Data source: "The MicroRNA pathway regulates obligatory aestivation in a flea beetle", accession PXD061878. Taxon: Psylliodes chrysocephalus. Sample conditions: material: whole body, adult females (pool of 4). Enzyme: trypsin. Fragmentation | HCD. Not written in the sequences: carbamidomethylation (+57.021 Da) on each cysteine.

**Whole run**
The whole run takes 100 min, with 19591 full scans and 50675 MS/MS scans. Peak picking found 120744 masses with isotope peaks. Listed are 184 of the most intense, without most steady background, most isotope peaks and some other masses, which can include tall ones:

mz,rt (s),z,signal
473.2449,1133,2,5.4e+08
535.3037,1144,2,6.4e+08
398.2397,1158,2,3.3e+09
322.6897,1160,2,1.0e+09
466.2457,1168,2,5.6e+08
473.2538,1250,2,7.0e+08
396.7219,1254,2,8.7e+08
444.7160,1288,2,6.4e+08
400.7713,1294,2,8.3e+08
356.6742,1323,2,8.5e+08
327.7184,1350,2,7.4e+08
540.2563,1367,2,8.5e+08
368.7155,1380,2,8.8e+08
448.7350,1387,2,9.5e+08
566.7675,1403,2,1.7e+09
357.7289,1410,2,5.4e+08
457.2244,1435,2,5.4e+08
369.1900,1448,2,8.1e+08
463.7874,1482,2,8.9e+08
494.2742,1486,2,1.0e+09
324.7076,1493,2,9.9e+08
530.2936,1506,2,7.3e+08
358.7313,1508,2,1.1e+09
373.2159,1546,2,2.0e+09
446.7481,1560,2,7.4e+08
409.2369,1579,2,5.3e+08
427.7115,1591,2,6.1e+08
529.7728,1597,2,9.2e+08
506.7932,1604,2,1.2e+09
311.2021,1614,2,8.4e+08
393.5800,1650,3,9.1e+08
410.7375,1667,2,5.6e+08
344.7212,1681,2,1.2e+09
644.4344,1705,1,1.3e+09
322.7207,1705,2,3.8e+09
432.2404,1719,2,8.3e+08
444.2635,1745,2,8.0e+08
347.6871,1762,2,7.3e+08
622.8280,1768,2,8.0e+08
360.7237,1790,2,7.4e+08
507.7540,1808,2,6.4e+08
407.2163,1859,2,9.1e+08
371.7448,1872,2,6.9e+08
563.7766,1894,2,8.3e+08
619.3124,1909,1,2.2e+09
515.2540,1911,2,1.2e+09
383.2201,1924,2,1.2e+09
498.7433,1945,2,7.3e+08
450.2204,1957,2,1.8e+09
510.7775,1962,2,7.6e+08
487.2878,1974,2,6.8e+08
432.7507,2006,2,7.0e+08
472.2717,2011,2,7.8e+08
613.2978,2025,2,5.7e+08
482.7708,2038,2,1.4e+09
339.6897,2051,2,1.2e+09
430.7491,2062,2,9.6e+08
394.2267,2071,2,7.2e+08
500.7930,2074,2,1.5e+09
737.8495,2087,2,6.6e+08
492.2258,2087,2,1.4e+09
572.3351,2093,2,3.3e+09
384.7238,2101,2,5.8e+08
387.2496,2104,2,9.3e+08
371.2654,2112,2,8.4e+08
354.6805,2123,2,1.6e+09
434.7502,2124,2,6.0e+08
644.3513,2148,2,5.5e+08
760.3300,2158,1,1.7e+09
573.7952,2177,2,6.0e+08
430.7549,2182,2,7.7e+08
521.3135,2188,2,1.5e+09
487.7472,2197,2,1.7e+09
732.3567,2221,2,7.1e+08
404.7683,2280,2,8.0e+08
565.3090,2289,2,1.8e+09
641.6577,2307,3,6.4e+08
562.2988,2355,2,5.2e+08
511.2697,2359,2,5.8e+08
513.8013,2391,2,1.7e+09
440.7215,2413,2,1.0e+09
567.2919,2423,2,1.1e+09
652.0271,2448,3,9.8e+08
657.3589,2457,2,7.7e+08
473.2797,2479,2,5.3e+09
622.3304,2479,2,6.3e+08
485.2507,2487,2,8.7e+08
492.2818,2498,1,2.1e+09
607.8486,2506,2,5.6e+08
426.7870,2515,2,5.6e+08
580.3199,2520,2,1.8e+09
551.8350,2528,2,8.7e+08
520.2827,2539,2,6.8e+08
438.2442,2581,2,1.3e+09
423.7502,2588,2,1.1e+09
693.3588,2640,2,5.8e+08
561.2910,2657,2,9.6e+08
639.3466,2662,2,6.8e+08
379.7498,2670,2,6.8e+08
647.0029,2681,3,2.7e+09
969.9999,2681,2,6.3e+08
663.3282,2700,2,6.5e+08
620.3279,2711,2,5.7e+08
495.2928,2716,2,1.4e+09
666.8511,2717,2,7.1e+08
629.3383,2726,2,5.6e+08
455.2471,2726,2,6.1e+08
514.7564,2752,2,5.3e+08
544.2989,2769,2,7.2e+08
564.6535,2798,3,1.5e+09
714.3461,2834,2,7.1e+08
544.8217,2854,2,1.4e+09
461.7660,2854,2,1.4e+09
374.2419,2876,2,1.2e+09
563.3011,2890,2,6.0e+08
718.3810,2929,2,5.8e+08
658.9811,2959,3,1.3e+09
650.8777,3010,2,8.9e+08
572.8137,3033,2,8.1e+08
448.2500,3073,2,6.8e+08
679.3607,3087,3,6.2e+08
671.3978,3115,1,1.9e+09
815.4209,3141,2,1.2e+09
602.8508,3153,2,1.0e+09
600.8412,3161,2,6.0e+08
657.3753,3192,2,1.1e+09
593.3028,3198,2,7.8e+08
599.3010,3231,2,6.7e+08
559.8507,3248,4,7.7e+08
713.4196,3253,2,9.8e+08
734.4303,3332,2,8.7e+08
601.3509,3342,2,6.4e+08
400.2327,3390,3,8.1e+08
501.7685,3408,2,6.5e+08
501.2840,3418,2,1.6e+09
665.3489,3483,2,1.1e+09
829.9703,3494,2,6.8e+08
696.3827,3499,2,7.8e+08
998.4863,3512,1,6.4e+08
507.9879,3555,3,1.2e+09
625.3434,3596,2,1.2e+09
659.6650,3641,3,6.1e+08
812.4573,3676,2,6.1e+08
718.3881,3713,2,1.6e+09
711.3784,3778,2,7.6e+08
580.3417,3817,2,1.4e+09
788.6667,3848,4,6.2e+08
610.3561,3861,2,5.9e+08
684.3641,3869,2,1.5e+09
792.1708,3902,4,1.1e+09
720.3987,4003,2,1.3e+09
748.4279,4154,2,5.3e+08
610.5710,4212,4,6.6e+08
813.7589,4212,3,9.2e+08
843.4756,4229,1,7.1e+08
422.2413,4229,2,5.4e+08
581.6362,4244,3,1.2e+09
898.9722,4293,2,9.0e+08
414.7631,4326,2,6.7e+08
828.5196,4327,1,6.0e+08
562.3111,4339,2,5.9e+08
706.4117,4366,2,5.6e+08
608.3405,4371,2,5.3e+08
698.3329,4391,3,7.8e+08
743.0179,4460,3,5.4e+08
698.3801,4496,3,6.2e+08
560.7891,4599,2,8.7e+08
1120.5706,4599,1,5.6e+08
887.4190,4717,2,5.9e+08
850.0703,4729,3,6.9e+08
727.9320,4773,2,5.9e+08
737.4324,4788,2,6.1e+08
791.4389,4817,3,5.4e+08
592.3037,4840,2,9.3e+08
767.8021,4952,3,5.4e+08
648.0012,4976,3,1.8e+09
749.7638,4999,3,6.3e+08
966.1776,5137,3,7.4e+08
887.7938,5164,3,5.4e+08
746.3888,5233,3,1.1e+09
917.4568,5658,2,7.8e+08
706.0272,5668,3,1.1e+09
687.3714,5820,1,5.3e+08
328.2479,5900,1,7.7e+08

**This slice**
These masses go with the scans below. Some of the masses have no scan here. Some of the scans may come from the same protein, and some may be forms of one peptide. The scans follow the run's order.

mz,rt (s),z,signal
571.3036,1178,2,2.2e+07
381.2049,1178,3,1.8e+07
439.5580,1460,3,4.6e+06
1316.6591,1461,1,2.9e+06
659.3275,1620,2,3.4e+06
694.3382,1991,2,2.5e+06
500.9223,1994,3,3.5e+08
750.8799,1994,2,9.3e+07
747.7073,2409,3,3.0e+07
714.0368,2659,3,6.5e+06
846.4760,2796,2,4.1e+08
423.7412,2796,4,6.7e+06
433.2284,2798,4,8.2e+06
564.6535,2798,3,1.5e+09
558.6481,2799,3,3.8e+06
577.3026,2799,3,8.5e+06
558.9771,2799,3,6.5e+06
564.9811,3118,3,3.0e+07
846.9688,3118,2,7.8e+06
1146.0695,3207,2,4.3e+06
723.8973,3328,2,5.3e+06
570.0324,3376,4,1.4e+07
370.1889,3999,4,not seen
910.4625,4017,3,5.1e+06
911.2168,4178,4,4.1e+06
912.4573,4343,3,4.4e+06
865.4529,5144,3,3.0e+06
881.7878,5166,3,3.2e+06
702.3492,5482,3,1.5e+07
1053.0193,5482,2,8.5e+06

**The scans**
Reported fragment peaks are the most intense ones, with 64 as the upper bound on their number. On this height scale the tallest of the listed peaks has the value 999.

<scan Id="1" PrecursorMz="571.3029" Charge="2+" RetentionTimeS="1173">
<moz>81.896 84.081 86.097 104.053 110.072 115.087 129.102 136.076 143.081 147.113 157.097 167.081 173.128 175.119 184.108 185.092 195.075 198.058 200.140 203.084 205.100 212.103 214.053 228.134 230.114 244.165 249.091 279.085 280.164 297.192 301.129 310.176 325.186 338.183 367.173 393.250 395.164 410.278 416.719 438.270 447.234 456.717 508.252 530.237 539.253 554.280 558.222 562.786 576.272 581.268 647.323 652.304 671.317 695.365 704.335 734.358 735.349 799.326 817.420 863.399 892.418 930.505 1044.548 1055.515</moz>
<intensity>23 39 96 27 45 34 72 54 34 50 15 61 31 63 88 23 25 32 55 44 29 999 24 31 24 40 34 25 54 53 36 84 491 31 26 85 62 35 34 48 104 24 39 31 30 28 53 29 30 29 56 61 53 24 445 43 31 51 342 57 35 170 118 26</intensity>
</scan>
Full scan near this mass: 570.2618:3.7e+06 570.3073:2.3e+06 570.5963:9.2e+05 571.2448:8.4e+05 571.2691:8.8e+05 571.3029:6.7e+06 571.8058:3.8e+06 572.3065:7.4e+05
Call: PNIIGAEHYK
Reliability: almost certain, 99%
Peak annotations:
| m/z | ion |
|---|---|
| 84.081 | immonium K-NH3 |
| 86.097 | immonium L/I |
| 110.072 | immonium H |
| 129.102 | y1-H2O |
| 136.076 | immonium Y |
| 147.113 | y1 |
| 184.108 | a2 |
| 195.075 | b2-NH3 |
| 200.140 | int NI-CO |
| 212.103 | b2 |
| 228.134 | int NI |
| 297.192 | a3 |
| 301.129 | int HY |
| 310.176 | y2 |
| 325.186 | b3 |
| 395.164 | int GAEH |
| 410.278 | a4 |
| 416.719 | b8++ |
| 438.270 | b4 |
| 447.234 | y3 |
| 562.786 | precursor-NH3++ |
| 576.272 | y4 |
| 695.365 | b7 |
| 704.335 | y6 |
| 817.420 | y7 |
| 930.505 | y8 |
| 1044.548 | y9 |

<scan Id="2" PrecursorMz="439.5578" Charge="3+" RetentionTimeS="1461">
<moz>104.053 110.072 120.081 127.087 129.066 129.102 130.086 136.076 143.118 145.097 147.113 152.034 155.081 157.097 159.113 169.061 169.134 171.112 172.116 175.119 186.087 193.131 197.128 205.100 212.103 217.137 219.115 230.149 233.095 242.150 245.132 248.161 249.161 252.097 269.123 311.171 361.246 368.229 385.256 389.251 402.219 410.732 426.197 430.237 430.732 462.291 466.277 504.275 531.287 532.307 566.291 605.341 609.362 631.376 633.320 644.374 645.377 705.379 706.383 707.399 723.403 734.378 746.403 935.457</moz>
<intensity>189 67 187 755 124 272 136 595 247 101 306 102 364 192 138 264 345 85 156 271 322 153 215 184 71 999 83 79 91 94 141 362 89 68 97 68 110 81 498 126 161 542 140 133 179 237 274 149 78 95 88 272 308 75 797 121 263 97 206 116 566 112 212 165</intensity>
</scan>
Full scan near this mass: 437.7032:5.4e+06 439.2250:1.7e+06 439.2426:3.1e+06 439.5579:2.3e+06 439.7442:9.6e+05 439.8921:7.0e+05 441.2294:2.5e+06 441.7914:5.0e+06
Call: GQPVNDTGYPIR
Reliability: almost certain, 99%
Peak annotations:
| m/z | ion |
|---|---|
| 136.076 | immonium Y |
| 169.061 | b2-NH3 |
| 175.119 | y1 |
| 186.087 | b2 |
| 193.131 | y3++ |
| 311.171 | int PVN |
| 368.229 | y3-NH3 |
| 385.256 | y3 |
| 426.197 | int PVND |
| 531.287 | y4-NH3 |
| 566.291 | y10++ |
| 605.341 | y5 |
| 706.383 | y6 |
| 935.457 | y8 |
Likely interfering peptide: GPNFTITK (2+), giving y1 147.113, b2 155.081, y2 248.161, b3 269.123, y3 361.246, y4 462.291, y5 609.362, y6 723.403

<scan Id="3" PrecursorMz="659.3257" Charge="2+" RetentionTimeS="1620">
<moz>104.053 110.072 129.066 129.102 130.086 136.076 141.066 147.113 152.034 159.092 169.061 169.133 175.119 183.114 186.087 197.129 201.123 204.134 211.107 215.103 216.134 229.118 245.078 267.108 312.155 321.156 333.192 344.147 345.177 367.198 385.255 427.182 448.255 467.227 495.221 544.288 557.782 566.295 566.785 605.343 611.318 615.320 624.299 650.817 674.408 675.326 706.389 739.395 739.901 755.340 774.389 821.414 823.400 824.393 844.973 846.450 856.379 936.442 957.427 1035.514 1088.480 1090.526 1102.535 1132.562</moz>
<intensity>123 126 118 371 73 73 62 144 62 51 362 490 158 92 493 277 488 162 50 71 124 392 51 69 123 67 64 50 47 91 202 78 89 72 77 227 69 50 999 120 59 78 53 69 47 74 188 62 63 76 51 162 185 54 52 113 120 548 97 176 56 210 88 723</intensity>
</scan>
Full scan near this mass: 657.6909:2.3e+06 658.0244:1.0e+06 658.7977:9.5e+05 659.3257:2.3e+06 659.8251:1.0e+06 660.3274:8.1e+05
Compared with scan 2, the neutral mass is about 0.99 Da heavier. Recurring here: scan 2's b2, y1, y3, y5 and y6. Shifted by that mass, divided by the ion's charge: that scan's y8 to 936.442, y10++ to 566.785.
Call: GQPVN(+0.98)DTGYPIR
Reliability: almost certain, 99%
Peak annotations:
| m/z | ion |
|---|---|
| 136.076 | immonium Y |
| 169.061 | b2-NH3 |
| 169.133 | int PV-CO |
| 175.119 | y1 |
| 186.087 | b2 |
| 197.129 | int PV |
| 215.103 | int VN(+0.98) |
| 312.155 | int PVN(+0.98) |
| 385.255 | y3 |
| 427.182 | int PVN(+0.98)D |
| 557.782 | y10-H2O++ |
| 566.785 | y10++ |
| 605.343 | y5 |
| 650.817 | precursor-NH3++ |
| 706.389 | y6 |
| 821.414 | y7 |
| 936.442 | y8 |
| 1035.514 | y9 |
| 1132.562 | y10 |

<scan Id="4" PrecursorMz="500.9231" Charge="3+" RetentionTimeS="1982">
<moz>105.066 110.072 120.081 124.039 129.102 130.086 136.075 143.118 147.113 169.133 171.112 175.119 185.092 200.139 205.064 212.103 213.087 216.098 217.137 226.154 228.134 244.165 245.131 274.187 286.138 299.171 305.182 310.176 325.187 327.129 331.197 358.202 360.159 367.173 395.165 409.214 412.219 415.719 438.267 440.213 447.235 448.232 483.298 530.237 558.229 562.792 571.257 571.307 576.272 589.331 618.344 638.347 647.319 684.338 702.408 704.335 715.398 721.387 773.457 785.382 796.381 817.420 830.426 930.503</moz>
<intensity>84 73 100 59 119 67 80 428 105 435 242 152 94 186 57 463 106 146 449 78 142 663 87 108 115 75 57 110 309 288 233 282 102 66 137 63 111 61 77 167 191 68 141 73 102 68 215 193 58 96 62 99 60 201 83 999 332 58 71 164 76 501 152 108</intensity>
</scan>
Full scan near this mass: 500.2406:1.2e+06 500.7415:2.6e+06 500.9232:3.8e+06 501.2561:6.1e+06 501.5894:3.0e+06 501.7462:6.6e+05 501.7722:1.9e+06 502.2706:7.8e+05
Against scan 1, this peptide measures about 359.16 Da heavier. Recurring here: that scan's y1, y2, y3, y4, y6, y7 and y8. Shifted by that mass: scan 1's b2 to 571.257 (b5 here), b3 to 684.338 (b6 here).
Call: IMDPNIIGAEHYK
Reliability: almost certain, 99%
Peak annotations:
| m/z | ion |
|---|---|
| 110.072 | immonium H |
| 129.102 | y1-H2O |
| 130.086 | y1-NH3 |
| 136.075 | immonium Y |
| 147.113 | y1 |
| 217.137 | a2 |
| 245.131 | b2 |
| 310.176 | y2 |
| 325.187 | int PNI |
| 327.129 | int DPN |
| 360.159 | b3 |
| 395.165 | int GAEH |
| 409.214 | y7++ |
| 438.267 | int PNII |
| 440.213 | int DPNI |
| 447.235 | y3 |
| 562.792 | y10-NH3++ |
| 571.257 | b5 |
| 571.307 | y10++ |
| 576.272 | y4 |
| 647.319 | y5 |
| 684.338 | b6 |
| 704.335 | y6 |
| 817.420 | y7 |
| 930.503 | y8 |
Likely interfering peptide: GLDPEALTGK (2+), giving b2 171.112, b3 286.138, y3 305.182, y6 618.344, y7 715.398, y8 830.426

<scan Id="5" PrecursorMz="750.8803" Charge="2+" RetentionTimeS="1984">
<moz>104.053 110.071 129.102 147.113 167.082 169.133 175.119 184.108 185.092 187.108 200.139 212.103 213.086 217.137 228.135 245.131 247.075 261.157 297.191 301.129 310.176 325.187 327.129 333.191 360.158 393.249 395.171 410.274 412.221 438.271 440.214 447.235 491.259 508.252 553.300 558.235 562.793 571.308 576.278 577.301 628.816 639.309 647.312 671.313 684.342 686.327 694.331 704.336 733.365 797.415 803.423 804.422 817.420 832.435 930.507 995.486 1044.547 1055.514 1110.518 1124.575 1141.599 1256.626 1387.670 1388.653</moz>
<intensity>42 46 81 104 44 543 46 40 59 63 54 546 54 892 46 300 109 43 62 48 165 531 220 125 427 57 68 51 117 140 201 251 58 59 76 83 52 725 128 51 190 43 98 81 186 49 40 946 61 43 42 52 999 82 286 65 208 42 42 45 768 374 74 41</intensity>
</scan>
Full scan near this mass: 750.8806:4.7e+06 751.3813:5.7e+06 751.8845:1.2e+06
Same neutral mass as scan 4, in a different charge state and at about the same time. The peaks in common include scan 4's y2, y3, y4, y5, y6, y7, y8 and y10++.
Call: IMDPNIIGAEHYK
Reliability: almost certain, 99%
Peak annotations:
| m/z | ion |
|---|---|
| 104.053 | immonium M |
| 110.071 | immonium H |
| 129.102 | y1-H2O |
| 147.113 | y1 |
| 184.108 | int PN-CO |
| 185.092 | int DP-CO |
| 200.139 | int NI-CO |
| 212.103 | int PN |
| 213.086 | int DP |
| 217.137 | a2 |
| 228.135 | int NI |
| 245.131 | b2 |
| 247.075 | int MD |
| 301.129 | int HY |
| 310.176 | y2 |
| 325.187 | int PNI |
| 327.129 | int DPN |
| 360.158 | b3 |
| 438.271 | int PNII |
| 440.214 | int DPNI |
| 447.235 | y3 |
| 562.793 | y10-NH3++ |
| 571.308 | y10++ |
| 576.278 | y4 |
| 628.816 | y11++ |
| 647.312 | y5 |
| 684.342 | b6 |
| 686.327 | y6-H2O |
| 694.331 | y12++ |
| 704.336 | y6 |
| 797.415 | b7 |
| 817.420 | y7 |
| 930.507 | y8 |
| 1044.547 | y9 |
| 1124.575 | y10-NH3 |
| 1141.599 | y10 |
| 1256.626 | y11 |
| 1387.670 | y12 |

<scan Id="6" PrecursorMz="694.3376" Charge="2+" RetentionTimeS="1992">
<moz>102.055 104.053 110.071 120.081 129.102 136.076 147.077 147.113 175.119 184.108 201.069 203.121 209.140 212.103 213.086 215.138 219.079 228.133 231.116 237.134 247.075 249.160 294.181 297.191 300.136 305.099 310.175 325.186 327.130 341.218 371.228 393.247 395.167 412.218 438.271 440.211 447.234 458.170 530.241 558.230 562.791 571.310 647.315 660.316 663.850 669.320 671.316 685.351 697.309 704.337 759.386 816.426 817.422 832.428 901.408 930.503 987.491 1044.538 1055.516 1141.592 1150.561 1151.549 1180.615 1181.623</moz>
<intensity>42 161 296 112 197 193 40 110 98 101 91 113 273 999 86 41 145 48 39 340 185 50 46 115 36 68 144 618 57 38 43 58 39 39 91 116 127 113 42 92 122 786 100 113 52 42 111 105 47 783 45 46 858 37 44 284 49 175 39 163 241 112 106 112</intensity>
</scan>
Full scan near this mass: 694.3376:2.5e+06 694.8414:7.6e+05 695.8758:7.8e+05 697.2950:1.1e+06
Relative to scan 5, this peptide measures about 113.09 Da lighter. The peaks in common include scan 5's y3, y5, y6, y7, y8, y9, y10 and y10++. Shifted by that mass: that scan's b3 to 247.075 (b2 here).
Call: MDPNIIGAEHYK
Reliability: almost certain, 99%
Peak annotations:
| m/z | ion |
|---|---|
| 102.055 | immonium E |
| 104.053 | immonium M |
| 110.071 | immonium H |
| 129.102 | y1-H2O |
| 136.076 | immonium Y |
| 147.113 | y1 |
| 184.108 | int PN-CO |
| 212.103 | int PN |
| 213.086 | int DP |
| 219.079 | a2 |
| 228.133 | int NI |
| 247.075 | b2 |
| 310.175 | y2 |
| 325.186 | int PNI |
| 327.130 | int DPN |
| 341.218 | int NII |
| 395.167 | int GAEH |
| 438.271 | int PNII |
| 440.211 | int DPNI |
| 447.234 | y3 |
| 458.170 | b4 |
| 562.791 | y10-NH3++ |
| 571.310 | y10++ |
| 647.315 | y5 |
| 704.337 | y6 |
| 817.422 | y7 |
| 930.503 | y8 |
| 1044.538 | y9 |
| 1141.592 | y10 |

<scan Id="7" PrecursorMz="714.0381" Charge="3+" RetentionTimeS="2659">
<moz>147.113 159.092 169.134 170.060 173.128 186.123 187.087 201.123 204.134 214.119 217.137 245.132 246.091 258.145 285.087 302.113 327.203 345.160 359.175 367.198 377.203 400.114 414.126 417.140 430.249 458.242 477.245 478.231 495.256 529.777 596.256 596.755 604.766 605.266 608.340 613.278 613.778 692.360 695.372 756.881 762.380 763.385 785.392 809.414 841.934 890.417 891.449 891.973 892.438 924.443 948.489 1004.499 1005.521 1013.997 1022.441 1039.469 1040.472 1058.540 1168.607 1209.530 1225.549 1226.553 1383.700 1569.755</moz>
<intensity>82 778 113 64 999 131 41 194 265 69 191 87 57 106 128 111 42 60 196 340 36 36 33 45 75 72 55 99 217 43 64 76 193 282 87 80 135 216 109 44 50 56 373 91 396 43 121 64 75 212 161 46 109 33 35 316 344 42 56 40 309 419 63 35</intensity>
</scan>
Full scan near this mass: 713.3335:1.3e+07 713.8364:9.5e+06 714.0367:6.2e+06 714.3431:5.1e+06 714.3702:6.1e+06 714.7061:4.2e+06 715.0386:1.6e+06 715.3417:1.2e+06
Call: IMNVIGEPIDERGPIETEK
Reliability: almost certain, 99%
Peak annotations:
| m/z | ion |
|---|---|
| 147.113 | y1 |
| 217.137 | a2 |
| 245.132 | b2 |
| 258.145 | y2-H2O |
| 327.203 | int NVI |
| 345.160 | int MNV |
| 359.175 | b3 |
| 377.203 | y3 |
| 430.249 | a4 |
| 458.242 | b4 |
| 529.777 | y9++ |
| 692.360 | y12++ |
| 756.881 | y13++ |
| 785.392 | y14++ |
| 809.414 | b15-NH3++ |
| 841.934 | y15++ |
| 948.489 | y17++ |
| 1058.540 | y9 |
| 1383.700 | y12 |
Likely interfering peptide: SIWDDNSIQYGK (2+), giving b2 201.123, y2 204.134, y3 367.198, y4 495.256, y5 608.340, y6 695.372, y8 924.443, y9 1039.469, y10 1225.549

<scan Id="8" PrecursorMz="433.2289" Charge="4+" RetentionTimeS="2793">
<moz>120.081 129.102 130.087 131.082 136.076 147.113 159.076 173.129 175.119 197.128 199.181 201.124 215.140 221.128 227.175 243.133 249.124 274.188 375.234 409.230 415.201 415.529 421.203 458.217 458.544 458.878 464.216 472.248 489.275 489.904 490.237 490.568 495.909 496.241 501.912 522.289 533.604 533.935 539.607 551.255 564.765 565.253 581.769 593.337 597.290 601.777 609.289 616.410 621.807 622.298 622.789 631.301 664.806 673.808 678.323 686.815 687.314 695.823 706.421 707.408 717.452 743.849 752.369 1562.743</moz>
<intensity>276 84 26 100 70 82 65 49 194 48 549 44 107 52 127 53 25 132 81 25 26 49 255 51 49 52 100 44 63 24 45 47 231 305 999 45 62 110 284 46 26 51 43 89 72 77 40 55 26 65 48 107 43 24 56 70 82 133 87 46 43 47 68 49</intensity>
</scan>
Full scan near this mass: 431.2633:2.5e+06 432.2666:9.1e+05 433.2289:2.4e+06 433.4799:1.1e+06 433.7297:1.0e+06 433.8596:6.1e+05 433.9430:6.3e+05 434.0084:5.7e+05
Call: LILEVAQHLGENTVR + a calcium ion in place of two protons (+37.947 Da) (site open)
Reliability: highly likely, 90%
Peak annotations:
| m/z | ion |
|---|---|
| 173.129 | int TV-CO |
| 175.119 | y1 |
| 199.181 | a2 |
| 201.124 | int TV |
| 215.140 | int LE-CO |
| 227.175 | b2 |
| 243.133 | int LE |
| 274.188 | y2 |
| 375.234 | y3 |
| 421.203 | y11+++ |
| 464.216 | y12+++ |
| 472.248 | y4-NH3 |
| 489.275 | y4 |
| 501.912 | y13+++ |
| 539.607 | y14+++ |
| 581.769 | y10++ |
| 622.298 | y11-H2O++ |
| 622.789 | y11-NH3++ |
| 631.301 | y11++ |
| 686.815 | y12-H2O++ |
| 687.314 | y12-NH3++ |
| 695.823 | y12++ |
| 743.849 | y13-NH3++ |
| 752.369 | y13++ |

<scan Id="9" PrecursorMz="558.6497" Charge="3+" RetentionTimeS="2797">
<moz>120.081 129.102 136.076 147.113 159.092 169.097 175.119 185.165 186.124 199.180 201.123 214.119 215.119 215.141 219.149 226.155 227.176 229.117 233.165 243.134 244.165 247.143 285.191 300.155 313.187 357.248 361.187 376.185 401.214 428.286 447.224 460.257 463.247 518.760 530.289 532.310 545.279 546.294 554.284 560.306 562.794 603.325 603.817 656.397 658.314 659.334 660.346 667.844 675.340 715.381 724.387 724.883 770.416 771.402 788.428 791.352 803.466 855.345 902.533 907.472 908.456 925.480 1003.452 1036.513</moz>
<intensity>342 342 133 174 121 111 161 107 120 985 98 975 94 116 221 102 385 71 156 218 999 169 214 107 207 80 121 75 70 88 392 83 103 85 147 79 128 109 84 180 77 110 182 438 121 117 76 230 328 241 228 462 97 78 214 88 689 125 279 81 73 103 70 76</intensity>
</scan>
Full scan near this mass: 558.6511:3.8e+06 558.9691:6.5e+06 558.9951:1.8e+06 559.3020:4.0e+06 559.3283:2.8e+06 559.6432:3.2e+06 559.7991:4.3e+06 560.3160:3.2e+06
Relative to scan 8, this peptide measures about 55.96 Da lighter. Shared peaks include that scan's b2 and y1. Moved by the same mass, divided by the ion's charge: scan 8's y12++ to 667.844, y13++ to 724.387.
Call: LILE(-18.01)VAQHLGENTVR
Reliability: more likely than not, 70%
Peak annotations:
| m/z | ion |
|---|---|
| 175.119 | y1 |
| 199.180 | a2 |
| 227.176 | b2 |
| 300.155 | int LGE |
| 463.247 | y8++ |
| 518.760 | y9-NH3++ |
| 554.284 | y10-NH3++ |
| 562.794 | y10++ |
| 603.325 | y11-H2O++ |
| 603.817 | y11-NH3++ |
| 658.314 | y6-NH3 |
| 659.334 | y12-NH3++ |
| 667.844 | y12++ |
| 675.340 | y6 |
| 715.381 | y13-H2O++ |
| 724.387 | y13++ |
| 770.416 | y7-H2O |
| 771.402 | y7-NH3 |
| 788.428 | y7 |
| 907.472 | y8-H2O |
| 908.456 | y8-NH3 |
| 925.480 | y8 |
| 1036.513 | y9-NH3 |

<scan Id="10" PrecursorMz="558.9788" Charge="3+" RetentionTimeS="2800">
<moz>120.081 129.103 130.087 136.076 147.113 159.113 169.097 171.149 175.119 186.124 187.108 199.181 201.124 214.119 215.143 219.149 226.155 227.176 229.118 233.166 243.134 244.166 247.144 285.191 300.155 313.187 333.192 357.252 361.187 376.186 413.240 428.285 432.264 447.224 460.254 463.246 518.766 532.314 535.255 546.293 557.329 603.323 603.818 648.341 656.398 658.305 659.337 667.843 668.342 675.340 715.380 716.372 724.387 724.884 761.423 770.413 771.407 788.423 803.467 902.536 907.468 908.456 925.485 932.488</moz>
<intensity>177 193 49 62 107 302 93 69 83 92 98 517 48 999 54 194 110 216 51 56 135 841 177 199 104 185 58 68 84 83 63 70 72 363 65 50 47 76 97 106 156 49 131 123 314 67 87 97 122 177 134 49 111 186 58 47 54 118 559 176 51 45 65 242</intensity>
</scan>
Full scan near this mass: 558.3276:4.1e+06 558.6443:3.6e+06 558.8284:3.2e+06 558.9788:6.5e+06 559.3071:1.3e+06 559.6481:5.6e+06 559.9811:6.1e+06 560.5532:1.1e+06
Compared with scan 8, the neutral mass is about 54.97 Da lighter. Shared peaks include that scan's b2 and y1. Moved by the same mass, divided by the ion's charge: scan 8's y11++ to 603.818, y12++ to 668.342, y13++ to 724.884.
Call: LILEVAQ(-17.03)HLGENTVR
Reliability: more likely than not, 75%
Peak annotations:
| m/z | ion |
|---|---|
| 175.119 | y1 |
| 199.181 | a2 |
| 227.176 | b2 |
| 300.155 | int EVA |
| 413.240 | int LEVA |
| 463.246 | y8++ |
| 518.766 | y9++ |
| 603.818 | y11++ |
| 658.305 | y6-NH3 |
| 659.337 | y12-H2O++ |
| 668.342 | y12++ |
| 675.340 | y6 |
| 716.372 | y13-NH3++ |
| 724.884 | y13++ |
| 770.413 | y7-H2O |
| 771.407 | y7-NH3 |
| 788.423 | y7 |
| 907.468 | y8-H2O |
| 908.456 | y8-NH3 |
| 925.485 | y8 |

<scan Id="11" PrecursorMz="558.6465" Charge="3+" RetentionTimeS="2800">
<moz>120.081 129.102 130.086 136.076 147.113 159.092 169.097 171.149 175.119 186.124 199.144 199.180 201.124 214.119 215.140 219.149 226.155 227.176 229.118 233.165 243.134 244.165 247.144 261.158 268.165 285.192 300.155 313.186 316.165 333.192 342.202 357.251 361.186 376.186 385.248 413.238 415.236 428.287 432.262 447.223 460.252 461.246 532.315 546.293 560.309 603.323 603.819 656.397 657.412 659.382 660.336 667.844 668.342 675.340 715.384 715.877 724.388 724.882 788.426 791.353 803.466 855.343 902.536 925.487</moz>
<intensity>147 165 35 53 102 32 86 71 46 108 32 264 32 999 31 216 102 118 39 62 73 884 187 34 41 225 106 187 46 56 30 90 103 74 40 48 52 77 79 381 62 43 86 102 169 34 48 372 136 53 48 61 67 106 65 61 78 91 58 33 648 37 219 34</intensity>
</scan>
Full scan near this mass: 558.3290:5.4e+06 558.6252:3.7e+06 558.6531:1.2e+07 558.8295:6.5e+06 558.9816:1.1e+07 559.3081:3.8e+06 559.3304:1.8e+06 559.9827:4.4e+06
Call: no confident match

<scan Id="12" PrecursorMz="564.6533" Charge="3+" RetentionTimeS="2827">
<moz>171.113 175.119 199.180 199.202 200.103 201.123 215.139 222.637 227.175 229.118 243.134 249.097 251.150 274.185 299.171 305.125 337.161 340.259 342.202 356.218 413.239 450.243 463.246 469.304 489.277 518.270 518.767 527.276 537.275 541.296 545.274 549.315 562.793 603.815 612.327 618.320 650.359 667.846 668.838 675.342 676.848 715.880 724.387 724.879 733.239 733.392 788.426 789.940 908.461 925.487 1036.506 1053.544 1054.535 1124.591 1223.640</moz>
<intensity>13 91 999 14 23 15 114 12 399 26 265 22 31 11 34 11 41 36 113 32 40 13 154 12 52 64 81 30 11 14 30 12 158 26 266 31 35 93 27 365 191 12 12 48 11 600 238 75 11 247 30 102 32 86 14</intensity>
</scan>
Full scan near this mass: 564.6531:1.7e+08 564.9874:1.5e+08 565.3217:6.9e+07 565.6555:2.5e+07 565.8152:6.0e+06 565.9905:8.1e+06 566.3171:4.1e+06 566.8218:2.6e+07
Against scan 8, the neutral mass is about 37.95 Da lighter. Shared peaks include that scan's b2, y1, y2 and y4. Moved by the same mass, divided by the ion's charge: scan 8's y10++ to 562.793, y11++ to 612.327, y12++ to 676.848, y13++ to 733.392.
Call: LILEVAQHLGENTVR
Reliability: almost certain, 99%
Peak annotations:
| m/z | ion |
|---|---|
| 171.113 | int VA |
| 175.119 | y1 |
| 199.180 | a2 |
| 200.103 | int AQ |
| 201.123 | int TV |
| 215.139 | int LE-CO |
| 227.175 | b2 |
| 229.118 | int EV |
| 243.134 | int LE |
| 251.150 | int HL |
| 274.185 | y2 |
| 299.171 | int VAQ |
| 337.161 | int AQH |
| 340.259 | b3 |
| 342.202 | int LEV |
| 356.218 | int ILE |
| 413.239 | int LEVA |
| 450.243 | int AQHL |
| 463.246 | y8++ |
| 469.304 | b4 |
| 489.277 | y4 |
| 518.270 | y9-H2O++ |
| 518.767 | y9-NH3++ |
| 527.276 | y9++ |
| 562.793 | y10++ |
| 603.815 | y11-NH3++ |
| 612.327 | y11++ |
| 618.320 | y5 |
| 650.359 | b12-H2O++ |
| 667.846 | y12-H2O++ |
| 675.342 | y6 |
| 676.848 | y12++ |
| 724.387 | y13-H2O++ |
| 724.879 | y13-NH3++ |
| 733.392 | y13++ |
| 788.426 | y7 |
| 789.940 | y14++ |
| 908.461 | y8-NH3 |
| 925.487 | y8 |
| 1053.544 | y9 |
| 1124.591 | y10 |
| 1223.640 | y11 |

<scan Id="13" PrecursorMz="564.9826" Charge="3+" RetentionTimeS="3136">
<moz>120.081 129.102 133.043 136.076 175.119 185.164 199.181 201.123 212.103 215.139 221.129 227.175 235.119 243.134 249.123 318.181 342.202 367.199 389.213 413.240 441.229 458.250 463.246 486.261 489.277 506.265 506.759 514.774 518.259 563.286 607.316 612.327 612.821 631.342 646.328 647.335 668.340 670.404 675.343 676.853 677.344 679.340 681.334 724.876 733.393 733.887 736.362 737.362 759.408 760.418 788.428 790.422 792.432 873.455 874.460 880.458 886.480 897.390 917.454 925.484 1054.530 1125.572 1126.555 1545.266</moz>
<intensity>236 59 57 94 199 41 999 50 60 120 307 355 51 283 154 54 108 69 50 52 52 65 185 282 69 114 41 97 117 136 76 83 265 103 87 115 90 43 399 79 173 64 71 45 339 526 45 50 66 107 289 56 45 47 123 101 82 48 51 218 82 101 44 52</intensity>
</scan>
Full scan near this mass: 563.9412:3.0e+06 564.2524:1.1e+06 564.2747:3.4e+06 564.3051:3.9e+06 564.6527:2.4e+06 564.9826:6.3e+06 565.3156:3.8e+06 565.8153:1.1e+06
Against scan 12, this peptide measures about 0.99 Da heavier. Shared peaks include that scan's b2, y1, y4, y6, y7, y8 and y8++. Shifted by that mass, divided by the ion's charge: scan 12's y9 to 1054.530, y10 to 1125.572, y10++ to 563.286, y11++ to 612.821, y12++ to 677.344.
Call: LILEVAQ(+0.98)HLGENTVR
Reliability: almost certain, 99%
Peak annotations:
| m/z | ion |
|---|---|
| 175.119 | y1 |
| 199.181 | a2 |
| 201.123 | int TV |
| 215.139 | int LE-CO |
| 227.175 | b2 |
| 243.134 | int LE |
| 342.202 | int LEV |
| 413.240 | int LEVA |
| 463.246 | y8++ |
| 489.277 | y4 |
| 563.286 | y10++ |
| 612.821 | y11++ |
| 668.340 | y12-H2O++ |
| 675.343 | y6 |
| 677.344 | y12++ |
| 724.876 | y13-H2O++ |
| 733.887 | y13++ |
| 788.428 | y7 |
| 790.422 | y14++ |
| 925.484 | y8 |
| 1054.530 | y9 |
| 1125.572 | y10 |

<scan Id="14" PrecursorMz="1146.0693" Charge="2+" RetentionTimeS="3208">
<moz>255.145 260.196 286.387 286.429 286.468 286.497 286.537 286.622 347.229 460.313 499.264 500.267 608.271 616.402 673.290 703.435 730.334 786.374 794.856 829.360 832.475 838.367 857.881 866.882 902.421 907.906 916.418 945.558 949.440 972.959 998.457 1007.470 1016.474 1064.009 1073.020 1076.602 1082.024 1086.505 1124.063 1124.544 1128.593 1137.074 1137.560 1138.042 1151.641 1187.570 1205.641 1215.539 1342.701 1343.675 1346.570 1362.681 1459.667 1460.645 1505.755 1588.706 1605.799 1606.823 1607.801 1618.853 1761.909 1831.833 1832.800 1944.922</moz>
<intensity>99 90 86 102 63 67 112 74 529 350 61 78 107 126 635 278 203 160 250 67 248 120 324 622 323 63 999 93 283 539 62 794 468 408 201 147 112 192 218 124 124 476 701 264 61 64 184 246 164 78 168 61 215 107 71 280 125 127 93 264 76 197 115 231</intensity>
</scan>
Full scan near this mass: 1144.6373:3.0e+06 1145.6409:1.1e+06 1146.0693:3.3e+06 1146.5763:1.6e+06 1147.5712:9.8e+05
Call: TREGNDLYHEMIESGVISLK
Reliability: almost certain, 99%
Peak annotations:
| m/z | ion |
|---|---|
| 260.196 | y2 |
| 347.229 | y3 |
| 460.313 | y4 |
| 608.271 | b10++ |
| 616.402 | y6 |
| 673.290 | b6 |
| 703.435 | y7 |
| 730.334 | b12++ |
| 786.374 | b7 |
| 794.856 | b13++ |
| 829.360 | b14-H2O++ |
| 832.475 | y8 |
| 838.367 | b14++ |
| 857.881 | b15-H2O++ |
| 866.882 | b15++ |
| 907.906 | b16-NH3++ |
| 916.418 | b16++ |
| 945.558 | y9 |
| 949.440 | b8 |
| 972.959 | b17++ |
| 1007.470 | b18-H2O++ |
| 1016.474 | b18++ |
| 1064.009 | b19-H2O++ |
| 1073.020 | b19++ |
| 1076.602 | y10 |
| 1086.505 | b9 |
| 1137.074 | precursor-H2O++ |
| 1137.560 | precursor-NH3++ |
| 1205.641 | y11 |
| 1215.539 | b10 |
| 1342.701 | y12 |
| 1346.570 | b11 |
| 1459.667 | b12 |
| 1505.755 | y13 |
| 1588.706 | b13 |
| 1618.853 | y14 |
| 1831.833 | b16 |
| 1944.922 | b17 |

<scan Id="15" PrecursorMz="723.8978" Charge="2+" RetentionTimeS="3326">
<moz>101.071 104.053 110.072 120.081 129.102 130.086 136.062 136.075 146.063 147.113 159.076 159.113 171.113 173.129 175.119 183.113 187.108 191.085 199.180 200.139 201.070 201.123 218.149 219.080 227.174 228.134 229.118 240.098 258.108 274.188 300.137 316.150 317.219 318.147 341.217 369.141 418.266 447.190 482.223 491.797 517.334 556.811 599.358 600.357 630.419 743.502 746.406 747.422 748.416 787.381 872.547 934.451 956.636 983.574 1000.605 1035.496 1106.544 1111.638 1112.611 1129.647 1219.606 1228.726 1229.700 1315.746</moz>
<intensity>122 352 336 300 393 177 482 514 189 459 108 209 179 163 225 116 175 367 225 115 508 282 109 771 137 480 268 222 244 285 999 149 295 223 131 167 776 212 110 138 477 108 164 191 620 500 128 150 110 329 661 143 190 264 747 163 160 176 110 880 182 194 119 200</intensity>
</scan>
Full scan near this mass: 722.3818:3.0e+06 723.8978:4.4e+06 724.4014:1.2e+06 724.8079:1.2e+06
Call: MSVEQEILVTGIK
Reliability: almost certain, 99%
Peak annotations:
| m/z | ion |
|---|---|
| 101.071 | immonium Q |
| 104.053 | immonium M |
| 129.102 | y1-H2O |
| 130.086 | y1-NH3 |
| 147.113 | y1 |
| 159.076 | int TG |
| 159.113 | int SV-CO |
| 171.113 | int GI |
| 173.129 | int VT-CO |
| 183.113 | int VT-H2O |
| 187.108 | int SV |
| 191.085 | a2 |
| 199.180 | int IL-CO |
| 201.070 | b2-H2O |
| 201.123 | int VT |
| 219.080 | b2 |
| 227.174 | int IL |
| 229.118 | int VE |
| 240.098 | int EQ-H2O |
| 258.108 | int EQ |
| 300.137 | b3-H2O |
| 316.150 | int SVE |
| 317.219 | y3 |
| 318.147 | b3 |
| 418.266 | y4 |
| 447.190 | b4 |
| 491.797 | y9-H2O++ |
| 517.334 | y5 |
| 556.811 | y10-NH3++ |
| 630.419 | y6 |
| 743.502 | y7 |
| 872.547 | y8 |
| 983.574 | y9-NH3 |
| 1000.605 | y9 |
| 1111.638 | y10-H2O |
| 1112.611 | y10-NH3 |
| 1129.647 | y10 |
| 1228.726 | y11 |
| 1315.746 | y12 |

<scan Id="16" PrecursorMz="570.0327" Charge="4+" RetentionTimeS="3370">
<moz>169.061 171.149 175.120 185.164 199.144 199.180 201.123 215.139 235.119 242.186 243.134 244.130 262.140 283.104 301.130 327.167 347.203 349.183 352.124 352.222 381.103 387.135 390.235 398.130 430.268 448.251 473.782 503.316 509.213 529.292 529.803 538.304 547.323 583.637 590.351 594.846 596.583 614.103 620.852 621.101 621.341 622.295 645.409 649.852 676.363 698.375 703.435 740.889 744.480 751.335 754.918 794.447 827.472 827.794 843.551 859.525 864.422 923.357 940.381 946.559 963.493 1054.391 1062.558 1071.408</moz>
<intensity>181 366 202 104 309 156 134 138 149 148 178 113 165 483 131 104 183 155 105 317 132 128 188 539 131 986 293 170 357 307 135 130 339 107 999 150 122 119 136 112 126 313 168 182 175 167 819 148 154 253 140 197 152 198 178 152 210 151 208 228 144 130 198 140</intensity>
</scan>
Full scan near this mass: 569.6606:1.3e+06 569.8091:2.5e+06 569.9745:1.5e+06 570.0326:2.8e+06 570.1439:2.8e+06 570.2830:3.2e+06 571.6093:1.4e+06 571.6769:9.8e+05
Call: EGNDLYHEMIESGVISLKDK
Reliability: almost certain, 99%
Peak annotations:
| m/z | ion |
|---|---|
| 169.061 | b2-H2O |
| 201.123 | int IS |
| 215.139 | int IE-CO |
| 242.186 | int LK |
| 243.134 | int IE |
| 244.130 | y2-H2O |
| 262.140 | y2 |
| 283.104 | b3-H2O |
| 301.130 | int YH |
| 352.222 | y6++ |
| 390.235 | y3 |
| 398.130 | b4-H2O |
| 430.268 | y8++ |
| 473.782 | y9++ |
| 503.316 | y4 |
| 538.304 | y10++ |
| 583.637 | y15+++ |
| 590.351 | y5 |
| 594.846 | y11++ |
| 703.435 | y6 |
| 859.525 | y8 |
| 940.381 | b8-H2O |
| 946.559 | y9 |

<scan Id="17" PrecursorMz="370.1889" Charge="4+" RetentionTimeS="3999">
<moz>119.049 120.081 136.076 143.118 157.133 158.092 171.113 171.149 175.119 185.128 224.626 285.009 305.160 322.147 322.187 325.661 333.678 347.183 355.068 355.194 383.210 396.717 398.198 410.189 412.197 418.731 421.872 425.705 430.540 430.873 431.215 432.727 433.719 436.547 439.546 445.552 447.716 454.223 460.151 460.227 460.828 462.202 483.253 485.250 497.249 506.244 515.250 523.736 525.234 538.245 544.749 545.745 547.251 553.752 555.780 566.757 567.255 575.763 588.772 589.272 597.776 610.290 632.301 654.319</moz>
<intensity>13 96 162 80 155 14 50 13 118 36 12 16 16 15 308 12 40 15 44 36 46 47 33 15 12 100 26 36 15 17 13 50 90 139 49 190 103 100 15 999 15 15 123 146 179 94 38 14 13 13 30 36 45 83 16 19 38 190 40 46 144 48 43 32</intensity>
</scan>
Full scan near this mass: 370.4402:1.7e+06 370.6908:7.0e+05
Call: VALTGLTVAEYFR with a calcium ion in place of two protons (+37.947 Da) (unlocalised)
Reliability: highly likely, 90%
Peak annotations:
| m/z | ion |
|---|---|
| 120.081 | immonium F |
| 136.076 | immonium Y |
| 143.118 | a2 |
| 158.092 | y1-NH3 |
| 171.113 | b2 |
| 175.119 | y1 |
| 305.160 | y2-NH3 |
| 322.187 | y2 |
| 462.202 | y7++ |
| 485.250 | y3 |
| 538.245 | y9-H2O++ |
| 547.251 | y9++ |
| 588.772 | y10-H2O++ |
| 589.272 | y10-H2O++ M+1 |
| 597.776 | y10++ |
| 654.319 | y11++ |

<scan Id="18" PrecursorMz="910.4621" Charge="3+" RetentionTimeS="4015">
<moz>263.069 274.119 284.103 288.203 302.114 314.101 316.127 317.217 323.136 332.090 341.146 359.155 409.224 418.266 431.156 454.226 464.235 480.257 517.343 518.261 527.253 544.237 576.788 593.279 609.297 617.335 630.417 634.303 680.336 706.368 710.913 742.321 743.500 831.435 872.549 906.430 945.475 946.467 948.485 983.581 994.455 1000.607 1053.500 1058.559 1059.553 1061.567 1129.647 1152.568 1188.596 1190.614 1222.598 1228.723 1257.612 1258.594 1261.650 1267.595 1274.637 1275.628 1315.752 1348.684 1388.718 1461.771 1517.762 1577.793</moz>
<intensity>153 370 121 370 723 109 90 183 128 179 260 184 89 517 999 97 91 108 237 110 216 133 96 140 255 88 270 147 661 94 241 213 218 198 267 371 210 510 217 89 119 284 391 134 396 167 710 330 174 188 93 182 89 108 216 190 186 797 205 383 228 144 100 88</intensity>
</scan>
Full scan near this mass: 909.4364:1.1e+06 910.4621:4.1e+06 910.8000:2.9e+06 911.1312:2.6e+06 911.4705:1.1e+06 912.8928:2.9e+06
Relative to scan 15, this peptide measures about 1282.58 Da heavier. Shared peaks include scan 15's y5, y6, y7, y8, y9, y10, y11 and y12.
Call: ASIHAEAPEFVDM(+15.99)SVEQEILVTGIK
Reliability: almost certain, 99%
Peak annotations:
| m/z | ion |
|---|---|
| 263.069 | int DM(+15.99) |
| 317.217 | y3 |
| 409.224 | b4 |
| 418.266 | y4 |
| 480.257 | b5 |
| 517.343 | y5 |
| 527.253 | b10++ |
| 576.788 | b11++ |
| 609.297 | b6 |
| 630.417 | y6 |
| 634.303 | b12++ |
| 680.336 | b7 |
| 742.321 | b14-H2O++ |
| 743.500 | y7 |
| 872.549 | y8 |
| 906.430 | b9 |
| 983.581 | y9-NH3 |
| 1000.607 | y9 |
| 1053.500 | b10 |
| 1129.647 | y10 |
| 1152.568 | b11 |
| 1228.723 | y11 |
| 1267.595 | b12 |
| 1315.752 | y12 |
| 1577.793 | y14 |
Likely interfering peptide: DWEISELNSQVNDLR (2+), giving y2 288.203, b2 302.114, b3 431.156, b4 544.237, y7 831.435, y8 945.475, y9 1058.559, y11 1274.637

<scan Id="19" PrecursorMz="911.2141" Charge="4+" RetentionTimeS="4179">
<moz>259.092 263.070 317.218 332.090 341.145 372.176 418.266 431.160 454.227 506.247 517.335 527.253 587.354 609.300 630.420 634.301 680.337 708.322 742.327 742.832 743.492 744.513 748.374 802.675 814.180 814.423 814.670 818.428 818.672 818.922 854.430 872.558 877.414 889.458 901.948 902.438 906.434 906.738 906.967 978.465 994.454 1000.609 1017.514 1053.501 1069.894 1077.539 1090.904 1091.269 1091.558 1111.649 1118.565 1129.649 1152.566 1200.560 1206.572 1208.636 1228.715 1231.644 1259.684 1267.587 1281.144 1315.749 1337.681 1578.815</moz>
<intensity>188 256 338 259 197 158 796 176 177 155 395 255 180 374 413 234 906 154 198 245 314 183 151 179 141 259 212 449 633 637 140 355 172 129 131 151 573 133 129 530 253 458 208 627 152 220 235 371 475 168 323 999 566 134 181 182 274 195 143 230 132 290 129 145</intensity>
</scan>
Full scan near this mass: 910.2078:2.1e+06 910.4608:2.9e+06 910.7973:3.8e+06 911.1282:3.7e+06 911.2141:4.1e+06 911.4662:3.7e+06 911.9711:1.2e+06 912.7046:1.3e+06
Call: GPIETEKRASIHAEAPEFVDM(+15.99)SVEQEILVTGIK with an M+2 precursor
Reliability: highly likely, 85%
Peak annotations:
| m/z | ion |
|---|---|
| 317.218 | y3 |
| 418.266 | y4 |
| 517.335 | y5 |
| 630.420 | y6 |
| 1000.609 | y9 |
| 1129.649 | y10 |
| 1152.566 | y21-NH3++ |
| 1206.572 | b22++ |
| 1228.715 | y11 |
| 1315.749 | y12 |

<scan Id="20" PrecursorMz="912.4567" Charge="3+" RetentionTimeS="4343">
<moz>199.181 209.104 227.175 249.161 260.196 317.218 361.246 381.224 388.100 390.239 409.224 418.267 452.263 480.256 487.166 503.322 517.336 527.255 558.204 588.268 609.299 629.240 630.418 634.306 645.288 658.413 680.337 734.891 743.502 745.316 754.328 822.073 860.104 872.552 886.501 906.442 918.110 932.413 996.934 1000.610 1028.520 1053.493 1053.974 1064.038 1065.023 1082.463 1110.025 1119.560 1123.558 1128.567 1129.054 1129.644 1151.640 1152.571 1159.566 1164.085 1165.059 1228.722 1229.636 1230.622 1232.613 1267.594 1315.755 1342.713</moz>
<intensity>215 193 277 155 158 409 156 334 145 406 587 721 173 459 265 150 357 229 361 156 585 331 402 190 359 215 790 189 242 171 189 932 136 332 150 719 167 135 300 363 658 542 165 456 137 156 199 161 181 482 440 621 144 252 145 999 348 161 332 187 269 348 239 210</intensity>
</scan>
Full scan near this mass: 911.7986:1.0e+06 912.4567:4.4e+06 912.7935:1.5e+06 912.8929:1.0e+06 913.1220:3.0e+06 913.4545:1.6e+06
Call: unknown

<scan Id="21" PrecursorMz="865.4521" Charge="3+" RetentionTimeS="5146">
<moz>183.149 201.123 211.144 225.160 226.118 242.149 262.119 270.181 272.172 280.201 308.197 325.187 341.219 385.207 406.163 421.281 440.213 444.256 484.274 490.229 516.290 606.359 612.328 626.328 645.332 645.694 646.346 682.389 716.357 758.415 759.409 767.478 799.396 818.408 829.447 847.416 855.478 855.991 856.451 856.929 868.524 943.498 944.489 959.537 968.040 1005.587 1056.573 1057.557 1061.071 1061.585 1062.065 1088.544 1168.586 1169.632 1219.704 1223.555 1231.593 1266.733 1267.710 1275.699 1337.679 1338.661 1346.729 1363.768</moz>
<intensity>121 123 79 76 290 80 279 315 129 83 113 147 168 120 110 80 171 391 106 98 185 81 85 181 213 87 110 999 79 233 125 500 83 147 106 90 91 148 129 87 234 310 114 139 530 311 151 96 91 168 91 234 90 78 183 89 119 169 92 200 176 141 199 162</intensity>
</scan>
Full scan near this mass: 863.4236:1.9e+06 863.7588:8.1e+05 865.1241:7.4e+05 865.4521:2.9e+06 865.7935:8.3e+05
Call: AVVDVQFDDELPPILNALEVQNR
Reliability: almost certain, 99%
Peak annotations:
| m/z | ion |
|---|---|
| 270.181 | b3 |
| 308.197 | int LPP |
| 341.219 | int ILN |
| 385.207 | b4 |
| 421.281 | int LPPI |
| 484.274 | b5 |
| 490.229 | int DVQF |
| 516.290 | y4 |
| 606.359 | int PPILNA |
| 612.328 | b6 |
| 645.332 | y5 |
| 682.389 | y12++ |
| 758.415 | y6 |
| 759.409 | b7 |
| 829.447 | y7 |
| 943.498 | y8 |
| 1056.573 | y9 |
| 1231.593 | b11 |
| 1266.733 | y11 |
| 1346.729 | y12-NH3 |
| 1363.768 | y12 |

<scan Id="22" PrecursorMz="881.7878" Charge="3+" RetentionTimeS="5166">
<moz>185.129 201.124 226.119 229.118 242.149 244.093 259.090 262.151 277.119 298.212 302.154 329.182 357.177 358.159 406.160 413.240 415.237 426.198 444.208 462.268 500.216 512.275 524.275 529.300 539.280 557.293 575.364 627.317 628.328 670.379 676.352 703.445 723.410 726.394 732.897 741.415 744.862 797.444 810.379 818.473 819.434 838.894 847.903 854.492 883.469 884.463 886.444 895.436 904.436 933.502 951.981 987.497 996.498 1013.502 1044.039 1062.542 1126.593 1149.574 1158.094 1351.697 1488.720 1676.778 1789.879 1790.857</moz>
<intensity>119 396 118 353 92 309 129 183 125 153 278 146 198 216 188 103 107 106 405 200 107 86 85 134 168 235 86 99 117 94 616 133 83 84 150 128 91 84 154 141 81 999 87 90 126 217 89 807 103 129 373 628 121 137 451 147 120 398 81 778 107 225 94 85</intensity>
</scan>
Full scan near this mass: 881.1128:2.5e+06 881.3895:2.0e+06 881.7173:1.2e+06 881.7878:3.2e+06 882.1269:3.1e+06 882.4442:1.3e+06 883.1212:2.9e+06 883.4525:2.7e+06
Call: SLQDIIAILGMD(-18.01)ELSEDDKLTVSR
Reliability: more likely than not, 70%
Other contenders: SLQDIIAILGMDE(-18.01)LSEDDKLTVSR [less likely, 15%]
Peak annotations (first sequence):
| m/z | ion |
|---|---|
| 185.129 | int IA |
| 201.124 | b2 |
| 229.118 | int DI |
| 242.149 | int LQ |
| 244.093 | int QD |
| 262.151 | y2 |
| 298.212 | int IIA |
| 302.154 | int LGM |
| 329.182 | b3 |
| 357.177 | int LQD |
| 413.240 | int DIIA |
| 415.237 | int ILGM |
| 426.198 | b4-H2O |
| 444.208 | b4 |
| 462.268 | y4 |
| 529.300 | a5 |
| 539.280 | b5-H2O |
| 557.293 | b5 |
| 670.379 | b6 |
| 703.445 | y6 |
| 723.410 | b7-H2O |
| 741.415 | b7 |
| 744.862 | y13++ |
| 810.379 | y14++ |
| 818.473 | y7 |
| 838.894 | y15++ |
| 854.492 | b8 |
| 895.436 | y16++ |
| 933.502 | y8 |
| 951.981 | y17++ |
| 987.497 | y18++ |
| 1044.039 | y19++ |
| 1062.542 | y9 |
| 1149.574 | y10 |
| 1158.094 | y21++ |
| 1488.720 | y13 |
| 1676.778 | y15 |
| 1789.879 | y16 |

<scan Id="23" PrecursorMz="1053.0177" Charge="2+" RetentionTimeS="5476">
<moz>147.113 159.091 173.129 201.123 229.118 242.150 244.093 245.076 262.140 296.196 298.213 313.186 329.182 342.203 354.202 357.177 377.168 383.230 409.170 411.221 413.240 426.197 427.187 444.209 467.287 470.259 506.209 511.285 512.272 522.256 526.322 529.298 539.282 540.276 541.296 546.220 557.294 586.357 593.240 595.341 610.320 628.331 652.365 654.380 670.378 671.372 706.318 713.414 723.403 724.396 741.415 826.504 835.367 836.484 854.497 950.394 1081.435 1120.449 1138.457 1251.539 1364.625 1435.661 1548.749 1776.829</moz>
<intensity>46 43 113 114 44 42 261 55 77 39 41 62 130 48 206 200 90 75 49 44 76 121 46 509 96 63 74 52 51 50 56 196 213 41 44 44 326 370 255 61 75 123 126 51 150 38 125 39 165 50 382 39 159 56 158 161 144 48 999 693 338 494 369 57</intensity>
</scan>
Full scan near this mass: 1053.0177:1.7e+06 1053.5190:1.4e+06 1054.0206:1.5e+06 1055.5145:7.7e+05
Call: SLQDIIAILGMDELSEDDK
Reliability: almost certain, 99%
Peak annotations:
| m/z | ion |
|---|---|
| 147.113 | y1 |
| 173.129 | a2 |
| 201.123 | b2 |
| 229.118 | int DI |
| 242.150 | int LQ |
| 244.093 | int QD |
| 245.076 | int DE |
| 262.140 | y2 |
| 298.213 | int IIA |
| 329.182 | b3 |
| 342.203 | int DII |
| 357.177 | int LQD |
| 377.168 | y3 |
| 413.240 | int DIIA |
| 426.197 | b4-H2O |
| 444.209 | b4 |
| 470.259 | int LQDI |
| 506.209 | y4 |
| 529.298 | a5 |
| 539.282 | b5-H2O |
| 557.294 | b5 |
| 593.240 | y5 |
| 652.365 | b6-H2O |
| 670.378 | b6 |
| 713.414 | a7 |
| 723.403 | b7-H2O |
| 741.415 | b7 |
| 826.504 | a8 |
| 835.367 | y7 |
| 836.484 | b8-H2O |
| 854.497 | b8 |
| 950.394 | y8 |
| 1081.435 | y9 |
| 1120.449 | y10-H2O |
| 1138.457 | y10 |
| 1251.539 | y11 |
| 1364.625 | y12 |
| 1435.661 | y13 |
| 1548.749 | y14 |

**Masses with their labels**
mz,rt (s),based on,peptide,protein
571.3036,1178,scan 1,PNIIGAEHYK,ATP synthase subunit beta (A0A9P0GE64)
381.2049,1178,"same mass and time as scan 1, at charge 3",PNIIGAEHYK,ATP synthase subunit beta (A0A9P0GE64)
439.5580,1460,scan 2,GQPVNDTGYPIR,ATP synthase subunit beta (A0A9P0GE64)
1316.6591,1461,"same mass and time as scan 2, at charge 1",GQPVNDTGYPIR,ATP synthase subunit beta (A0A9P0GE64)
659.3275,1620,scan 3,GQPVN(+0.98)DTGYPIR,ATP synthase subunit beta (A0A9P0GE64)
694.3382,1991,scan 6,MDPNIIGAEHYK,ATP synthase subunit beta (A0A9P0GE64)
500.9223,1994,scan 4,IMDPNIIGAEHYK,ATP synthase subunit beta (A0A9P0GE64)
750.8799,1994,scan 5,IMDPNIIGAEHYK,ATP synthase subunit beta (A0A9P0GE64)
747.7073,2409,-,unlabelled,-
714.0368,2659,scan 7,IMNVIGEPIDERGPIETEK,ATP synthase subunit beta (A0A9P0GE64)
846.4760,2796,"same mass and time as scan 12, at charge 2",LILEVAQHLGENTVR,ATP synthase subunit beta (A0A9P0GE64)
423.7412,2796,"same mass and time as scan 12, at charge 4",LILEVAQHLGENTVR,ATP synthase subunit beta (A0A9P0GE64)
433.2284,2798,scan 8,"LILEVAQHLGENTVR plus a calcium ion in place of two protons (+37.947 Da), site not determined",ATP synthase subunit beta (A0A9P0GE64)
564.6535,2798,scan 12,LILEVAQHLGENTVR,ATP synthase subunit beta (A0A9P0GE64)
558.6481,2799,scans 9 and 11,LILE(-18.01)VAQHLGENTVR (uncertain),"ATP synthase subunit beta (A0A9P0GE64), if the peptide is right"
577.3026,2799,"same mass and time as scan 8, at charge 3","LILEVAQHLGENTVR and a calcium ion in place of two protons (+37.947 Da), position not fixed by the fragments",ATP synthase subunit beta (A0A9P0GE64)
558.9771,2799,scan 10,LILEVAQ(-17.03)HLGENTVR (uncertain),"ATP synthase subunit beta (A0A9P0GE64), if the peptide is right"
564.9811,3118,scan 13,LILEVAQ(+0.98)HLGENTVR,ATP synthase subunit beta (A0A9P0GE64)
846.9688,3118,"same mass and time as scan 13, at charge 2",LILEVAQ(+0.98)HLGENTVR,ATP synthase subunit beta (A0A9P0GE64)
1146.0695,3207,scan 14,TREGNDLYHEMIESGVISLK,ATP synthase subunit beta (A0A9P0GE64)
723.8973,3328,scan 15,MSVEQEILVTGIK,ATP synthase subunit beta (A0A9P0GE64)
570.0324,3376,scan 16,EGNDLYHEMIESGVISLKDK,ATP synthase subunit beta (A0A9P0GE64)
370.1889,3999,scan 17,"VALTGLTVAEYFR plus a calcium ion in place of two protons (+37.947 Da), site not determined",ATP synthase subunit beta (A0A9P0GE64)
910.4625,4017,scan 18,ASIHAEAPEFVDM(+15.99)SVEQEILVTGIK,ATP synthase subunit beta (A0A9P0GE64)
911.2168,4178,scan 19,GPIETEKRASIHAEAPEFVDM(+15.99)SVEQEILVTGIK with an M+2 precursor,ATP synthase subunit beta (A0A9P0GE64)
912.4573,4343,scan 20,unlabelled,-
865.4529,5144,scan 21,AVVDVQFDDELPPILNALEVQNR,ATP synthase subunit beta (A0A9P0GE64)
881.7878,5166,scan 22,SLQDIIAILGMD(-18.01)ELSEDDKLTVSR (site uncertain),ATP synthase subunit beta (A0A9P0GE64)
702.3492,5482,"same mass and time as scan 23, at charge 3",SLQDIIAILGMDELSEDDK,ATP synthase subunit beta (A0A9P0GE64)
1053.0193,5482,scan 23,SLQDIIAILGMDELSEDDK,ATP synthase subunit beta (A0A9P0GE64)

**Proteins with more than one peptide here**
- Scans 1, 2, 3, 4, 5, 6, 7, 8, 12, 13, 14, 15, 16, 17, 18, 19, 21, 22 and 23: 15 peptides of ATP synthase subunit beta (PSYICH_LOCUS10510, A0A9P0GE64). These scans cover residues 59-81, 85-99, 112-123, 134-178, 230-251, 272-284, 397-409 and 423-446 of its 517 residues. Scans 9 and 10 may belong here too.